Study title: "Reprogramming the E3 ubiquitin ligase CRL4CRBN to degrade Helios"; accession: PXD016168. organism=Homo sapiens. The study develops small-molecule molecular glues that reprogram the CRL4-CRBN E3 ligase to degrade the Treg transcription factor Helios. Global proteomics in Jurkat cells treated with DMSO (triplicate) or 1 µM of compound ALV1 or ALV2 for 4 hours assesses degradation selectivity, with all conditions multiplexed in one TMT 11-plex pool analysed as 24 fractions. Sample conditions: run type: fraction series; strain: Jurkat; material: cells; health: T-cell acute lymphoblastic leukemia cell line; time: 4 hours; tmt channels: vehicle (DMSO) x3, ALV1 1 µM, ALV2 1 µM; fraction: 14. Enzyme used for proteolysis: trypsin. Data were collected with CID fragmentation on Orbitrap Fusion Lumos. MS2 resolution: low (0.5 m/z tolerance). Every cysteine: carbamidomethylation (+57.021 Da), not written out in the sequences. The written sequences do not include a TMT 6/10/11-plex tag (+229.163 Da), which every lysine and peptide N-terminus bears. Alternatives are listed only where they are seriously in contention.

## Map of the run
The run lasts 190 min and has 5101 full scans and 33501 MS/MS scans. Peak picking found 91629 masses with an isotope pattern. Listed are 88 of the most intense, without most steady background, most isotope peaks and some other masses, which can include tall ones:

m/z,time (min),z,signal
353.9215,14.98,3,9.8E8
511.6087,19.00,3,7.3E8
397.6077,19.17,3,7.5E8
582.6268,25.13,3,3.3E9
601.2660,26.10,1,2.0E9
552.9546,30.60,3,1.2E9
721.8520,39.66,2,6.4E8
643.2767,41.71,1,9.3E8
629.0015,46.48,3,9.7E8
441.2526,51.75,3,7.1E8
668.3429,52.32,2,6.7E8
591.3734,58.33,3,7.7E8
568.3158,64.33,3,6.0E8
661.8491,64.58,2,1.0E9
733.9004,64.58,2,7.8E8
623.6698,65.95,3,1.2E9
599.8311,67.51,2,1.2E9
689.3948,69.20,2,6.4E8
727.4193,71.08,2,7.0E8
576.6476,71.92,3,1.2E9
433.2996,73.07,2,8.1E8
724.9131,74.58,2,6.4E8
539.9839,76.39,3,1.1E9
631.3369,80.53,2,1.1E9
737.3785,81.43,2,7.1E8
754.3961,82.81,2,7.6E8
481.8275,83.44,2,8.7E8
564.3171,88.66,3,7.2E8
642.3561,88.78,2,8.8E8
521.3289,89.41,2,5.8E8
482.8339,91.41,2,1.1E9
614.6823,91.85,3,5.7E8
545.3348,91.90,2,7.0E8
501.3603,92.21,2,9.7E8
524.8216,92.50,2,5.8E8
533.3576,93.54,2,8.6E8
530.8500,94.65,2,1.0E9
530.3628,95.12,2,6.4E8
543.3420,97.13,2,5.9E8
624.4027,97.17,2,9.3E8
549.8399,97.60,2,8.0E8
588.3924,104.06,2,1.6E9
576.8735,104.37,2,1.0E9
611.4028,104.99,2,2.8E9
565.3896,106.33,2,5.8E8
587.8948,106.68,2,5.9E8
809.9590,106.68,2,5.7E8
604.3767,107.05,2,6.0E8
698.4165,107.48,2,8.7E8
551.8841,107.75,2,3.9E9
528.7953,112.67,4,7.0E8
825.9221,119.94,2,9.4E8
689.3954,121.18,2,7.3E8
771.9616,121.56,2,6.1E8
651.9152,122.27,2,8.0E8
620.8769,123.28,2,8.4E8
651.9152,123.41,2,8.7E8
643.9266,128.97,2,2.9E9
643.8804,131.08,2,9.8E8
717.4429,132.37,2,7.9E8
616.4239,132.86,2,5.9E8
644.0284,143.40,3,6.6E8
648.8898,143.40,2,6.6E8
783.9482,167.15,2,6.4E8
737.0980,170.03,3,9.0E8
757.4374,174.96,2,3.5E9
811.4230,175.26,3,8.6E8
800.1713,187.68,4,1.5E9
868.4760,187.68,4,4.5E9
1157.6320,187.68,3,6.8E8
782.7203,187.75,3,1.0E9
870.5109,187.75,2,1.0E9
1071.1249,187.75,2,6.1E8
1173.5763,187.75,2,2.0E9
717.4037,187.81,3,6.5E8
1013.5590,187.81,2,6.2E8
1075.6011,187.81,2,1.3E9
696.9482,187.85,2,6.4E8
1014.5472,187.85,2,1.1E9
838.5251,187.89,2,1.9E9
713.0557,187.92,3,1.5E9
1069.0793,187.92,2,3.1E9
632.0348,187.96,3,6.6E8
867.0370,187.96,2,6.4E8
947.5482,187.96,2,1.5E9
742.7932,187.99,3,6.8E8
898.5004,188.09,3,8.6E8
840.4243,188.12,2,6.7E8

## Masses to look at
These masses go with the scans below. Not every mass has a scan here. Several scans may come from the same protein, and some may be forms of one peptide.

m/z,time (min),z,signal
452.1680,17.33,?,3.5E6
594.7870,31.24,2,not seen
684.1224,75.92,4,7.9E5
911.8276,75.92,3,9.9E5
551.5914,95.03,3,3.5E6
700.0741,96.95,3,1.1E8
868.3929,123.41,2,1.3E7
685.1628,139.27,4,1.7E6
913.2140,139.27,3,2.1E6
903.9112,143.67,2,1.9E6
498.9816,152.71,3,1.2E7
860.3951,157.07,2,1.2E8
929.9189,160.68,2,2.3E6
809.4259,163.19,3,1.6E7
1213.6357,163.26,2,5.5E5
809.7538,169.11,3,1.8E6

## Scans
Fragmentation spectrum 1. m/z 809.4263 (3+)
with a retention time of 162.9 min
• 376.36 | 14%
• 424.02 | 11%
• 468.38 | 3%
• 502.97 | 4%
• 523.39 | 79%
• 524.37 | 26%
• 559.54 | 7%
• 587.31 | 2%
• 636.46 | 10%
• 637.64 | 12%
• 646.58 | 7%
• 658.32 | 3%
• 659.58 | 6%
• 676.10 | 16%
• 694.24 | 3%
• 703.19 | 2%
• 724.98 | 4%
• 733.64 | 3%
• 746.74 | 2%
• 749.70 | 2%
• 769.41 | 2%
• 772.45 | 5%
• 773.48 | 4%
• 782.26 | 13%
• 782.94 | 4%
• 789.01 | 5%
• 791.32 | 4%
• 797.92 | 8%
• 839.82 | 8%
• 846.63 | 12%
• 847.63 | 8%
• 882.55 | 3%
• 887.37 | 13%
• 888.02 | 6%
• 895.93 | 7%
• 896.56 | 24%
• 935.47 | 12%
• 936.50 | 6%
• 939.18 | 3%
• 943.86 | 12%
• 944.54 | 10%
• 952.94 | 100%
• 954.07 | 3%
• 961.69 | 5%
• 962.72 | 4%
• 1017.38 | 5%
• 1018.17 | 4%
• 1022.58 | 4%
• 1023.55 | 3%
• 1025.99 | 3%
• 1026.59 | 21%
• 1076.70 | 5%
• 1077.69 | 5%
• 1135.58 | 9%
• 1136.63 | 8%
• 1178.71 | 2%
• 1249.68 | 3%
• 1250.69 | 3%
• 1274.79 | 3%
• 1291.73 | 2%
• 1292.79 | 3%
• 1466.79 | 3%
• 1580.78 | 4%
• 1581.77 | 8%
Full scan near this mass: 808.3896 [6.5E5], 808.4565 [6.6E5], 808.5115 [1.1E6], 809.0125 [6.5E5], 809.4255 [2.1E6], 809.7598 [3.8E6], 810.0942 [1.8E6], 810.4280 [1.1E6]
Candidate peptides: {"NDQANYSLNTDDPLIFK": 0.99}
Peak annotations: y1 (376.36); y5^2 (424.02); y2 (523.39); y2 iso1 (524.37); b3 (587.31); y3 (636.46); y9-H2O^2 (637.64); y9^2 (646.58); b4 (658.32); b10^2 (676.10); b5 (772.45); b12-H2O^2 or b12-NH3^2 (782.26); y5 (846.63); y5 iso1 (847.63); b14-H2O^2 or b14-NH3^2 (887.37); b14^2 (895.93); b6 (935.47); b6 iso1 (936.50); y6-NH3 (944.54); b15^2 (952.94); y6 (961.69); b7 (1022.58); b7 iso1 (1023.55); b16^2 (1025.99); y7 (1076.70); b8 (1135.58); b8 iso1 (1136.63); b9 (1249.68); y9 (1291.73); b12 (1580.78)

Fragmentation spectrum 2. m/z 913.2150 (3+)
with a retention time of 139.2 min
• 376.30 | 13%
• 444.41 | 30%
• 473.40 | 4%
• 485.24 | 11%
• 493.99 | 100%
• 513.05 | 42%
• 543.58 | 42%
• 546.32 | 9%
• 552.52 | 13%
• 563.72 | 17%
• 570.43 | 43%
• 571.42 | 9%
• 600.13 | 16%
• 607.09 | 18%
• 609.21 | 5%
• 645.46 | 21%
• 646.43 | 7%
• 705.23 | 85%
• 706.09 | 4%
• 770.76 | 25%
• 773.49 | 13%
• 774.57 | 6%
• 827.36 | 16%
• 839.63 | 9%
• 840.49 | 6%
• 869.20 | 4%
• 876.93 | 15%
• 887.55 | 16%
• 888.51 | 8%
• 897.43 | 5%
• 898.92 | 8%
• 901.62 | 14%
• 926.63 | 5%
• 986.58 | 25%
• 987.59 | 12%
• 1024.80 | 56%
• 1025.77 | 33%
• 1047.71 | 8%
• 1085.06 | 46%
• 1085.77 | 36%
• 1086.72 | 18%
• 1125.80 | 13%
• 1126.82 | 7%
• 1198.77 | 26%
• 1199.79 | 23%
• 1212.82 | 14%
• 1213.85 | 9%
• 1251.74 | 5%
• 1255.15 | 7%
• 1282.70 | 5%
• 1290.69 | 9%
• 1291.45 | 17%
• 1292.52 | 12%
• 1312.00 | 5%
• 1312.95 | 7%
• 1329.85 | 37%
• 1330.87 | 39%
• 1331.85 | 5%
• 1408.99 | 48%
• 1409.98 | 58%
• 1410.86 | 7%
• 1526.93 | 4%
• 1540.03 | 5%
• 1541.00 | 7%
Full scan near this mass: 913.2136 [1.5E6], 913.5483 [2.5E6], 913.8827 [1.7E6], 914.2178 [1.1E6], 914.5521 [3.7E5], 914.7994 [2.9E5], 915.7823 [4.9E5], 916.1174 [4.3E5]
Candidate peptides: {"SQTVQNVVLMPVSTPKPPK": 0.99}
Peak annotations: y1 (376.30); b6^2 (444.41); y2 (473.40); b7^2 (493.99); y5^2 (513.05); b8^2 (543.58); b3 (546.32); y3-H2O (552.52); y6^2 (563.72); y3 (570.43); y3 iso1 (571.42); b9^2 (600.13); y7^2 (607.09); b4 (645.46); b4 iso1 (646.43); y9^2 (705.23); y10^2 (770.76); b5 (773.49); b5 iso1 (774.57); y11^2 (827.36); y12^2 (876.93); b6 (887.55); b6 iso1 (888.51); b7 (986.58); b7 iso1 (987.59); y5 (1024.80); y5 iso1 (1025.77); b16^2 (1085.06); b8 (1085.77); b8 iso1 (1086.72); y6 (1125.80); y6 iso1 (1126.82); b9 (1198.77); b9 iso1 (1199.79); y7 (1212.82); y7 iso1 (1213.85); y8 (1312.00); b10 (1329.85); y9 (1408.99); y10 (1540.03)

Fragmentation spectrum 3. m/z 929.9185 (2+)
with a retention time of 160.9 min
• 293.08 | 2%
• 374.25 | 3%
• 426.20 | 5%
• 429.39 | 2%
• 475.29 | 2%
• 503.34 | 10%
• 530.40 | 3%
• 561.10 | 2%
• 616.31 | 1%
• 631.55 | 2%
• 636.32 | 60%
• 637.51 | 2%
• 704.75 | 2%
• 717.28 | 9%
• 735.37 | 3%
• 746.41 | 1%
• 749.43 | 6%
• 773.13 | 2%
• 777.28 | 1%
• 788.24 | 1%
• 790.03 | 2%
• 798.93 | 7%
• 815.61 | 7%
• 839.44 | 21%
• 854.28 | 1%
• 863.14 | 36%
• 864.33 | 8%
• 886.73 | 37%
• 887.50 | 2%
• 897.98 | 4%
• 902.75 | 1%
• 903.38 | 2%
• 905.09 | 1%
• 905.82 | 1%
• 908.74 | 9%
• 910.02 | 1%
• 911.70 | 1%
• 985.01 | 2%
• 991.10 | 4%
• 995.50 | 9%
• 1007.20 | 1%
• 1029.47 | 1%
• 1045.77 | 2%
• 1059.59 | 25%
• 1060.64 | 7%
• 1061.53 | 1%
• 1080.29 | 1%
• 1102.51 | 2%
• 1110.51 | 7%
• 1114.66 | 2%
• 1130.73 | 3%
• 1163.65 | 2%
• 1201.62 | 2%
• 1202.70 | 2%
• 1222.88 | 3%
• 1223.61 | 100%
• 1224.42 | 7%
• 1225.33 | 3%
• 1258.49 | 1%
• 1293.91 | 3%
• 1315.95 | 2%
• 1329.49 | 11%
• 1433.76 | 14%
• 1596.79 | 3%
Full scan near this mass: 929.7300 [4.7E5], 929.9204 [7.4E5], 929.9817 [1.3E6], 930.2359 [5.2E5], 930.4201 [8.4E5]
Candidate peptides: {"MAEESSMDLPIYED": 0.99}
Peak annotations: y3 (426.20); y5 (636.32); y5 iso1 (637.51); y8 or b7 (995.50); b8 (1110.51); b9 (1223.61); b9 iso1 (1224.42); b11 (1433.76); b12 (1596.79)

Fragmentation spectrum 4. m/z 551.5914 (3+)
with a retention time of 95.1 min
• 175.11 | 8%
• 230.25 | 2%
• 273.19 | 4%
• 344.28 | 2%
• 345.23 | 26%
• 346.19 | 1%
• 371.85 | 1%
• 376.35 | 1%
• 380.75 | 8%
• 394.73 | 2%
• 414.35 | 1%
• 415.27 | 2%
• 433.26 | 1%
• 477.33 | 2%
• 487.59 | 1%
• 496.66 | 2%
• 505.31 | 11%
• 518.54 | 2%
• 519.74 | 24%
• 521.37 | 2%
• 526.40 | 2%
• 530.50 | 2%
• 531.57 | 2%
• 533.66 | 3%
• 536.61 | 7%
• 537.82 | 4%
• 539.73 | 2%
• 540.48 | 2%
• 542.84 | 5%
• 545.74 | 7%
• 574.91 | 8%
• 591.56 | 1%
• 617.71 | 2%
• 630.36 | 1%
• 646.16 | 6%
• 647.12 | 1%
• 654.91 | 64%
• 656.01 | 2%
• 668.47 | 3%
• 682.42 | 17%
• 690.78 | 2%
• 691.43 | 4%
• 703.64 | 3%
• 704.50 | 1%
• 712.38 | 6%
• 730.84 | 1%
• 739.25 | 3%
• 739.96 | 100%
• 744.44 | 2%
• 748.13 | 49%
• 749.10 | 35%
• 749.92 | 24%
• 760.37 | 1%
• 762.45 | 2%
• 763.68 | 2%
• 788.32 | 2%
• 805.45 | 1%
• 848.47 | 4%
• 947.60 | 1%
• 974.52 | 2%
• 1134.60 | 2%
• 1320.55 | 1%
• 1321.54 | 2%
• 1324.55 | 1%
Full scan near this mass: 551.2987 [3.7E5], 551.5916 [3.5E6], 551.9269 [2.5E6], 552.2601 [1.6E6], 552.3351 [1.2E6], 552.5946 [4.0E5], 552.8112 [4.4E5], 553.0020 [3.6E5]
Candidate peptides: unidentified

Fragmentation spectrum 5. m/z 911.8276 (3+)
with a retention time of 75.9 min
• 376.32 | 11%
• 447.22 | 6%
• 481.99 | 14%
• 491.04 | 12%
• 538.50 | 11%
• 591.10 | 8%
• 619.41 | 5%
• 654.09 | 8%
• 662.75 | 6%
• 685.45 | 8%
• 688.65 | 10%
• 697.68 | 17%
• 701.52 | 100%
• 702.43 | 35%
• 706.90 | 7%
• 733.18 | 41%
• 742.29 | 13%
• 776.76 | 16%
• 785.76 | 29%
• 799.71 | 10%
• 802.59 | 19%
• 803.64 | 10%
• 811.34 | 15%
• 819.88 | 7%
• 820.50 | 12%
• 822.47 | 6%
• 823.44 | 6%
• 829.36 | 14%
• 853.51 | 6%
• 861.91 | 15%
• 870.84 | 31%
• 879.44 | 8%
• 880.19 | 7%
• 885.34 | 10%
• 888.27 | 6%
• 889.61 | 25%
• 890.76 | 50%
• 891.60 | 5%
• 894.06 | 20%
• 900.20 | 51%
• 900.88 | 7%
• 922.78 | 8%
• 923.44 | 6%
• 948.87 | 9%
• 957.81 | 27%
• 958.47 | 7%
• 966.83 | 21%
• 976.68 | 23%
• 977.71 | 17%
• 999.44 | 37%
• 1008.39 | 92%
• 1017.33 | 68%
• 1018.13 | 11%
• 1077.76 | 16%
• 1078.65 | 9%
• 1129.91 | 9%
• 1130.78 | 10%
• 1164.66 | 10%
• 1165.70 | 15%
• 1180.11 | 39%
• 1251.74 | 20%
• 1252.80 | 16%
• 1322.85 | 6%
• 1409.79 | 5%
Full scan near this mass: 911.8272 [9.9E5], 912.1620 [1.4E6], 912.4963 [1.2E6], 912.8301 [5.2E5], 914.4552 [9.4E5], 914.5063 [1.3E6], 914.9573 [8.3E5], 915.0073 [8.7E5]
Candidate peptides: {"VVASVHASISGSSASSTSSTPEVK": 0.99}
Peak annotations: y1 (376.32); b8^2 (491.04); b10^2 (591.10); b11^2 (619.41); b12-H2O^2 (654.09); b5 (685.45); b13-H2O^2 (697.68); y4 (701.52); y4 iso1 (702.43); b14-H2O^2 (733.18); b14^2 (742.29); b15^2 (785.76); y5 (802.59); y5 iso1 (803.64); b6 (822.47); b16^2 (829.36); b17-H2O^2 (870.84); b17^2 (879.44); y6 (889.61); b19-H2O^2 (957.81); b19^2 (966.83); y7 (976.68); y7 iso1 (977.71); b20-H2O^2 (1008.39); b20^2 (1017.33); y8 (1077.76); y8 iso1 (1078.65); y9 (1164.66); y10 (1251.74); y10 iso1 (1252.80); y11 (1322.85); y12 (1409.79)

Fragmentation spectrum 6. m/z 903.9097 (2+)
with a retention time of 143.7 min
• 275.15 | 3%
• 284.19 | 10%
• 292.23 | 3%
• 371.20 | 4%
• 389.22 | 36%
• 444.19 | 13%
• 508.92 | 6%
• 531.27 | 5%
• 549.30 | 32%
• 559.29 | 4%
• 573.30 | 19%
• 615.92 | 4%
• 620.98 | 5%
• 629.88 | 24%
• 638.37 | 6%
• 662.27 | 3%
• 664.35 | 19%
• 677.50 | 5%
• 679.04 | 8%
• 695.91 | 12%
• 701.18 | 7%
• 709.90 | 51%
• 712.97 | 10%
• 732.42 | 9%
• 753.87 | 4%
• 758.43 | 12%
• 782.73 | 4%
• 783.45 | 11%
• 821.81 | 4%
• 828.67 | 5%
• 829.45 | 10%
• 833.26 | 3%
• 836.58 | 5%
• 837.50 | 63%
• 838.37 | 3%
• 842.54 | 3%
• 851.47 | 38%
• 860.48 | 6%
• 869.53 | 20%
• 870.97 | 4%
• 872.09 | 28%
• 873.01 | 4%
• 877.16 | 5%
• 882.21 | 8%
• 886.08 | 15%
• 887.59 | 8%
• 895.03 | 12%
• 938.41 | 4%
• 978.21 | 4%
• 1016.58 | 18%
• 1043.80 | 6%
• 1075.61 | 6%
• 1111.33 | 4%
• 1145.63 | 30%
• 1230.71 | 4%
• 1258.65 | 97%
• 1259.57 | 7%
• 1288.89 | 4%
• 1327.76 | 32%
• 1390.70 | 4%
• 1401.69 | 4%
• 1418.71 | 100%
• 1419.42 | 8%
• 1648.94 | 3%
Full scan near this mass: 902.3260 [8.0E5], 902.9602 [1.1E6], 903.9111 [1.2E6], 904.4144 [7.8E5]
Candidate peptides: {"QENMHFEICPWS": 0.99}
Peak annotations: y2-NH3 (275.15); y2 (292.23); y3-H2O (371.20); y3 (389.22); y4-H2O (531.27); y4 (549.30); a3 or b7^2 (573.30); b8^2 (629.88); y5 (662.27); b9^2 (709.90); b4 (732.42); b10^2 (758.43); b5-H2O or b11^2 (851.47); b5 (869.53); prec-H2O^2 (895.03); y7 (938.41); b6 (1016.58); y8 (1075.61); b7 (1145.63); a8 (1230.71); b8 (1258.65); b8 iso1 (1259.57); a9 (1390.70); b9-NH3 (1401.69); b9 (1418.71)

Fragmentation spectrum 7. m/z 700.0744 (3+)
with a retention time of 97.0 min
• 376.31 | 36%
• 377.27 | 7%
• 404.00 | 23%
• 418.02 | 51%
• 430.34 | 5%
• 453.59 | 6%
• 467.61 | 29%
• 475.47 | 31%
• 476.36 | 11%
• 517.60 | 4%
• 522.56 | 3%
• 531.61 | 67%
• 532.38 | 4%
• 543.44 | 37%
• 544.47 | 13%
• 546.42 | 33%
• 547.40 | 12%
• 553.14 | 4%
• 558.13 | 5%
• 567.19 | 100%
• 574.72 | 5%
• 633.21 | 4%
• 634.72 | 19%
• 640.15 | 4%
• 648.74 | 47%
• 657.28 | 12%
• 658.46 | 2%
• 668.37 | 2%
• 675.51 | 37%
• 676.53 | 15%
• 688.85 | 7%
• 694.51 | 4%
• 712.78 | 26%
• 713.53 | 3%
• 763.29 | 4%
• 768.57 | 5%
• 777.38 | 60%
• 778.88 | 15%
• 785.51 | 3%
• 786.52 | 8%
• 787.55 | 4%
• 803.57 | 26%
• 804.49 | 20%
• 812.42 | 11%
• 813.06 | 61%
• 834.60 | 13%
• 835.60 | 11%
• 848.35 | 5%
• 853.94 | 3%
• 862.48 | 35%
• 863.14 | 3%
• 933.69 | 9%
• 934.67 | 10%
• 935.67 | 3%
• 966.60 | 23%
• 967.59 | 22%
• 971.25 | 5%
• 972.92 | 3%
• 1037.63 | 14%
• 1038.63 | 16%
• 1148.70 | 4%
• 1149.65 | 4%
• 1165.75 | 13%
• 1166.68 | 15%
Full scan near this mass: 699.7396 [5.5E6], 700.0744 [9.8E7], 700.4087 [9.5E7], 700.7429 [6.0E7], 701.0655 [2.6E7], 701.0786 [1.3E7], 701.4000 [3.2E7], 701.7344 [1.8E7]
Candidate peptides: {"SLLPGHVQAYQEAVK": 0.99}
Peak annotations: y1 (376.31); y1 iso1 (377.27); b6^2 (418.02); b2 (430.34); b7^2 (467.61); y2 (475.47); y2 iso1 (476.36); b8^2 (531.61); b3 (543.44); b3 iso1 (544.47); y3 (546.42); y3 iso1 (547.40); b9^2 (567.19); b10^2 (648.74); y4 (675.51); y4 iso1 (676.53); b11^2 (712.78); b12^2 (777.38); y12^2 (778.88); y5-H2O (785.51); y5-NH3 (786.52); y5-NH3 iso1 (787.55); y5 (803.57); b13^2 (812.42); b6 (834.60); b7 (933.69); y6 (966.60); y7 (1037.63); y8-NH3 (1148.70); y8 (1165.75)

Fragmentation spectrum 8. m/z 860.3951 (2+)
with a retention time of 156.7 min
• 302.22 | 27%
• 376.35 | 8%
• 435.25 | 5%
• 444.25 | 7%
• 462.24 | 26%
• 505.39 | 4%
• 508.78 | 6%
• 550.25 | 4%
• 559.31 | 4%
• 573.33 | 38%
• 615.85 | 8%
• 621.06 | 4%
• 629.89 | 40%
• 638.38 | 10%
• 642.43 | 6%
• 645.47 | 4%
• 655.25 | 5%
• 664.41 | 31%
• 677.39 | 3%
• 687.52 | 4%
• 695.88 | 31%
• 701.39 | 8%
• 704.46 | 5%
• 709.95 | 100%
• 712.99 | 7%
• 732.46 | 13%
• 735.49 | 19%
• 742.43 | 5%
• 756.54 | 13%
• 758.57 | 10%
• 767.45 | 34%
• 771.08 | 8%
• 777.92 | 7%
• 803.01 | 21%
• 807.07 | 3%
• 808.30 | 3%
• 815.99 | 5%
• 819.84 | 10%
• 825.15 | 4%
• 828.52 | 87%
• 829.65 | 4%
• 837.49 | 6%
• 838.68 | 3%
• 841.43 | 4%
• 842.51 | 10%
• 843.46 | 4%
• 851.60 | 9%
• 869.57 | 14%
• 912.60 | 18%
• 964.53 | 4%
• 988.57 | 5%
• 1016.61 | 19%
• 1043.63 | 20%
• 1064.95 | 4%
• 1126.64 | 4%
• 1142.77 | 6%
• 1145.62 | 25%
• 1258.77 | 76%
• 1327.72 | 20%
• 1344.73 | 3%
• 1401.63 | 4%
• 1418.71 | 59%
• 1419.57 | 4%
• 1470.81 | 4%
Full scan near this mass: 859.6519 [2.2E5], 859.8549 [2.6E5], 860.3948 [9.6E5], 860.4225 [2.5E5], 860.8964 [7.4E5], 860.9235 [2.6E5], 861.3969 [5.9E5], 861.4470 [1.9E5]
Against scan 6, the neutral mass is about 87.03 Da lighter. Recurring here: that scan's b5, b6, b7, b8, b8^2, b9, b9^2 and b10^2. Shifted by that mass: scan 6's y3 to 302.22 (y2 here), y4 to 462.24 (y3 here).
Candidate peptides: {"QENMHFEICPW": 0.99}
Peak annotations: y2 (302.22); y3-H2O (444.25); y3 (462.24); a3 (573.33); b8^2 (629.89); b9^2 (709.95); b4 (732.46); b10^2 (758.57); a5 (841.43); b5 (869.57); b6 (1016.61); b7 (1145.62); b8 (1258.77); y10-H2O (1344.73); b9-NH3 (1401.63); b9 (1418.71); b9 iso1 (1419.57)

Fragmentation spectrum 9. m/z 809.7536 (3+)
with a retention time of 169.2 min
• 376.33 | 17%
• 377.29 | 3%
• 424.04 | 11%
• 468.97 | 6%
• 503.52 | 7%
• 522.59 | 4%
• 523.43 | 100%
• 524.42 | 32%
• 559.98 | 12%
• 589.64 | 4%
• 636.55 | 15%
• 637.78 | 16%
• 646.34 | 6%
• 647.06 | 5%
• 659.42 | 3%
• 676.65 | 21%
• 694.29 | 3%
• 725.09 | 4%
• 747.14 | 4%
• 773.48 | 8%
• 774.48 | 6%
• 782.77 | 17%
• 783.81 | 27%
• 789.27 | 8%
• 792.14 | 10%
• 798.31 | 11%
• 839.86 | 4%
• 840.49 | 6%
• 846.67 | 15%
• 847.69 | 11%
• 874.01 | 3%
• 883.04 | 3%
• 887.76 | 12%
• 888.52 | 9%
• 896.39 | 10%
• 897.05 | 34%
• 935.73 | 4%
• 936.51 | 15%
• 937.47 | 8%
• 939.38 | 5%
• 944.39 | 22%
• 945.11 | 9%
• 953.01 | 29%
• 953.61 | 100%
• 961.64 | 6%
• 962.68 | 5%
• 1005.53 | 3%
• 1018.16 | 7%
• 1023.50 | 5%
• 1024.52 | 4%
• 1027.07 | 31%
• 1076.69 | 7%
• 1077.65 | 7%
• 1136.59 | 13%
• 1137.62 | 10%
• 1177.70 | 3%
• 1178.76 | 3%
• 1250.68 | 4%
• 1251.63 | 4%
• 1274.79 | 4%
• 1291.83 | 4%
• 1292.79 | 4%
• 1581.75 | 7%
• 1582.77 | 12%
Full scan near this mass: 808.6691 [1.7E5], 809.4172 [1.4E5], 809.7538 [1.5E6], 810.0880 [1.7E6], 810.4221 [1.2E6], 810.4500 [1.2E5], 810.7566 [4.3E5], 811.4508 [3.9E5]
Relative to scan 1, the neutral mass is about 0.98 Da heavier. Shared peaks include scan 1's y2, y3, y5, y5^2, y6, y7, y9 and y9^2.
Candidate peptides: {"N(deam)DQANYSLNTDDPLIFK": 0.70, "NDQ(deam)ANYSLNTDDPLIFK": 0.15, "NDQAN(deam)YSLNTDDPLIFK": 0.10}
The fragments leave the site open.
Peak annotations, taking the likeliest candidate: y1 (376.33); y1 iso1 (377.29); y5^2 (424.04); y2 (523.43); y2 iso1 (524.42); b8-H2O^2 (559.98); y8^2 (589.64); y3 (636.55); y9^2 (646.34); b4 (659.42); b10^2 (676.65); b11-H2O^2 (725.09); b5 (773.48); b13^2 (839.86); y5 (846.67); b14-H2O^2 (887.76); b14^2 (896.39); b6 (936.51); b6 iso1 (937.47); b15^2 (953.01); y6 (961.64); b7-H2O (1005.53); b7 (1023.50); b7 iso1 (1024.52); y7 (1076.69); b8 (1136.59); b8 iso1 (1137.62); y8 (1177.70); b9 (1250.68); y9-NH3 (1274.79); y9 (1291.83); b12 (1581.75)

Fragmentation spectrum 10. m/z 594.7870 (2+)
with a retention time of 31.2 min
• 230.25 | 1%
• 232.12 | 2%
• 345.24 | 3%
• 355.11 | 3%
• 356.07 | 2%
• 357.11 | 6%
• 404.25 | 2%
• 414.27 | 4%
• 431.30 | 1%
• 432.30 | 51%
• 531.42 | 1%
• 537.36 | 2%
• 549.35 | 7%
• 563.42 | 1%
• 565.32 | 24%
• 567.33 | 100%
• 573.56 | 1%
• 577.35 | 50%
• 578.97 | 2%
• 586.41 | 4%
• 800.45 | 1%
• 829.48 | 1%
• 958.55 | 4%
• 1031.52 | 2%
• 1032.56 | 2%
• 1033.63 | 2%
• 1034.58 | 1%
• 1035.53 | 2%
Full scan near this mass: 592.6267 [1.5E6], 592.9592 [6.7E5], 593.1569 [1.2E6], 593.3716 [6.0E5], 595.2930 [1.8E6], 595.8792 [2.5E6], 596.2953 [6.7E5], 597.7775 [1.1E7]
Candidate peptides: {"CYFQEGR": 0.60}
Peak annotations: y2 (232.12)

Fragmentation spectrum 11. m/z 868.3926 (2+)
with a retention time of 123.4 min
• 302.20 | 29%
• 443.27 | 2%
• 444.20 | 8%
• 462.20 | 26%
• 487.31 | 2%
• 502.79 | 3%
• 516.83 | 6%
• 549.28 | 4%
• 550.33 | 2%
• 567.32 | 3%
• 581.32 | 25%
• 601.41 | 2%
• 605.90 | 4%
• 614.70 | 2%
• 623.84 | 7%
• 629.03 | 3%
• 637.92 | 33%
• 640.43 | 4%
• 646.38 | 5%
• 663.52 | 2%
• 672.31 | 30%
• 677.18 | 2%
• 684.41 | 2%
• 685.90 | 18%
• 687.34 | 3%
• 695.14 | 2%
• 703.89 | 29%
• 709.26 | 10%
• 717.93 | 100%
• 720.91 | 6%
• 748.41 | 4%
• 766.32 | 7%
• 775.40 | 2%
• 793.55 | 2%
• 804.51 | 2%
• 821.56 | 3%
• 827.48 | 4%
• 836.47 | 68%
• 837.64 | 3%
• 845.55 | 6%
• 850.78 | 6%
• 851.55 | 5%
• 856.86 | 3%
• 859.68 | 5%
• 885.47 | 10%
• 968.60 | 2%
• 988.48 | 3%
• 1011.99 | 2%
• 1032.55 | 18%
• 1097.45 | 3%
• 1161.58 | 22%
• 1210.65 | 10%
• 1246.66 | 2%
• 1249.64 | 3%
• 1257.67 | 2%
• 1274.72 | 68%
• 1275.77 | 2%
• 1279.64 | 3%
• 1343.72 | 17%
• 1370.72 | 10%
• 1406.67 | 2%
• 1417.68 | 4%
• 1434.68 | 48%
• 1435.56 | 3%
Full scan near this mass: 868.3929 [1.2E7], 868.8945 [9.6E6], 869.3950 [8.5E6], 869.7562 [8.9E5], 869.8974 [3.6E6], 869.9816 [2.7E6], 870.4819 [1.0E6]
Against scan 8, the neutral mass is about 16.00 Da heavier. Shared peaks include that scan's y2 and y3. Shifted by that mass: that scan's b4 to 748.41, b5 to 885.47, b6 to 1032.55, b7 to 1161.58, b8 to 1274.72.
Candidate peptides: {"QENM(ox)HFEICPW": 0.99}
Peak annotations: y2 (302.20); b5^2 (443.27); y3-H2O (444.20); y3 (462.20); b2 (487.31); b6^2 (516.83); b7^2 (581.32); b3 (601.41); b8^2 (637.92); b9^2 (717.93); b4 (748.41); b5 (885.47); y7 (988.48); b6 (1032.55); b7 (1161.58); a8 (1246.66); y9 (1249.64); b8-NH3 (1257.67); b8 (1274.72); b8 iso1 (1275.77); b9-NH3 (1417.68); b9 (1434.68); b9 iso1 (1435.56)

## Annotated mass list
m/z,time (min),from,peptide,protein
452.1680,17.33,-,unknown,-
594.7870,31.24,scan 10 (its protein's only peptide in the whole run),CYFQEGR (uncertain),"BTN2A1 (or a close relative), if the peptide is right (rests on one peptide)"
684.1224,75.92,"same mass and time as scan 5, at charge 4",VVASVHASISGSSASSTSSTPEVK,AGFG1
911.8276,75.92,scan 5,VVASVHASISGSSASSTSSTPEVK,AGFG1
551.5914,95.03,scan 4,unknown,-
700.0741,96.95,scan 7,SLLPGHVQAYQEAVK,ADA
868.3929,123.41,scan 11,QENM(ox)HFEICPW,ADA
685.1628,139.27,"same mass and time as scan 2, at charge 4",SQTVQNVVLMPVSTPKPPK,GMEB1
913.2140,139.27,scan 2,SQTVQNVVLMPVSTPKPPK,GMEB1
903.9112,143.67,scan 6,QENMHFEICPWS,ADA
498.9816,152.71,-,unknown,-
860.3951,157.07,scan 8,QENMHFEICPW,ADA
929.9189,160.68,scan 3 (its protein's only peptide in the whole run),MAEESSMDLPIYED,GCFC2 (rests on one peptide)
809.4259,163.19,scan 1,NDQANYSLNTDDPLIFK,ADA
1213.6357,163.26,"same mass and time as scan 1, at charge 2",NDQANYSLNTDDPLIFK,ADA
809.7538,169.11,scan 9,N(deam)DQANYSLNTDDPLIFK (site uncertain),ADA

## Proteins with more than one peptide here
- Scans 1, 6, 7, 8, 9 and 11: 4 peptides of Adenosine deaminase (ADA, P00813). These scans cover residues 192-206, 254-265 and 285-301 of its 363 residues.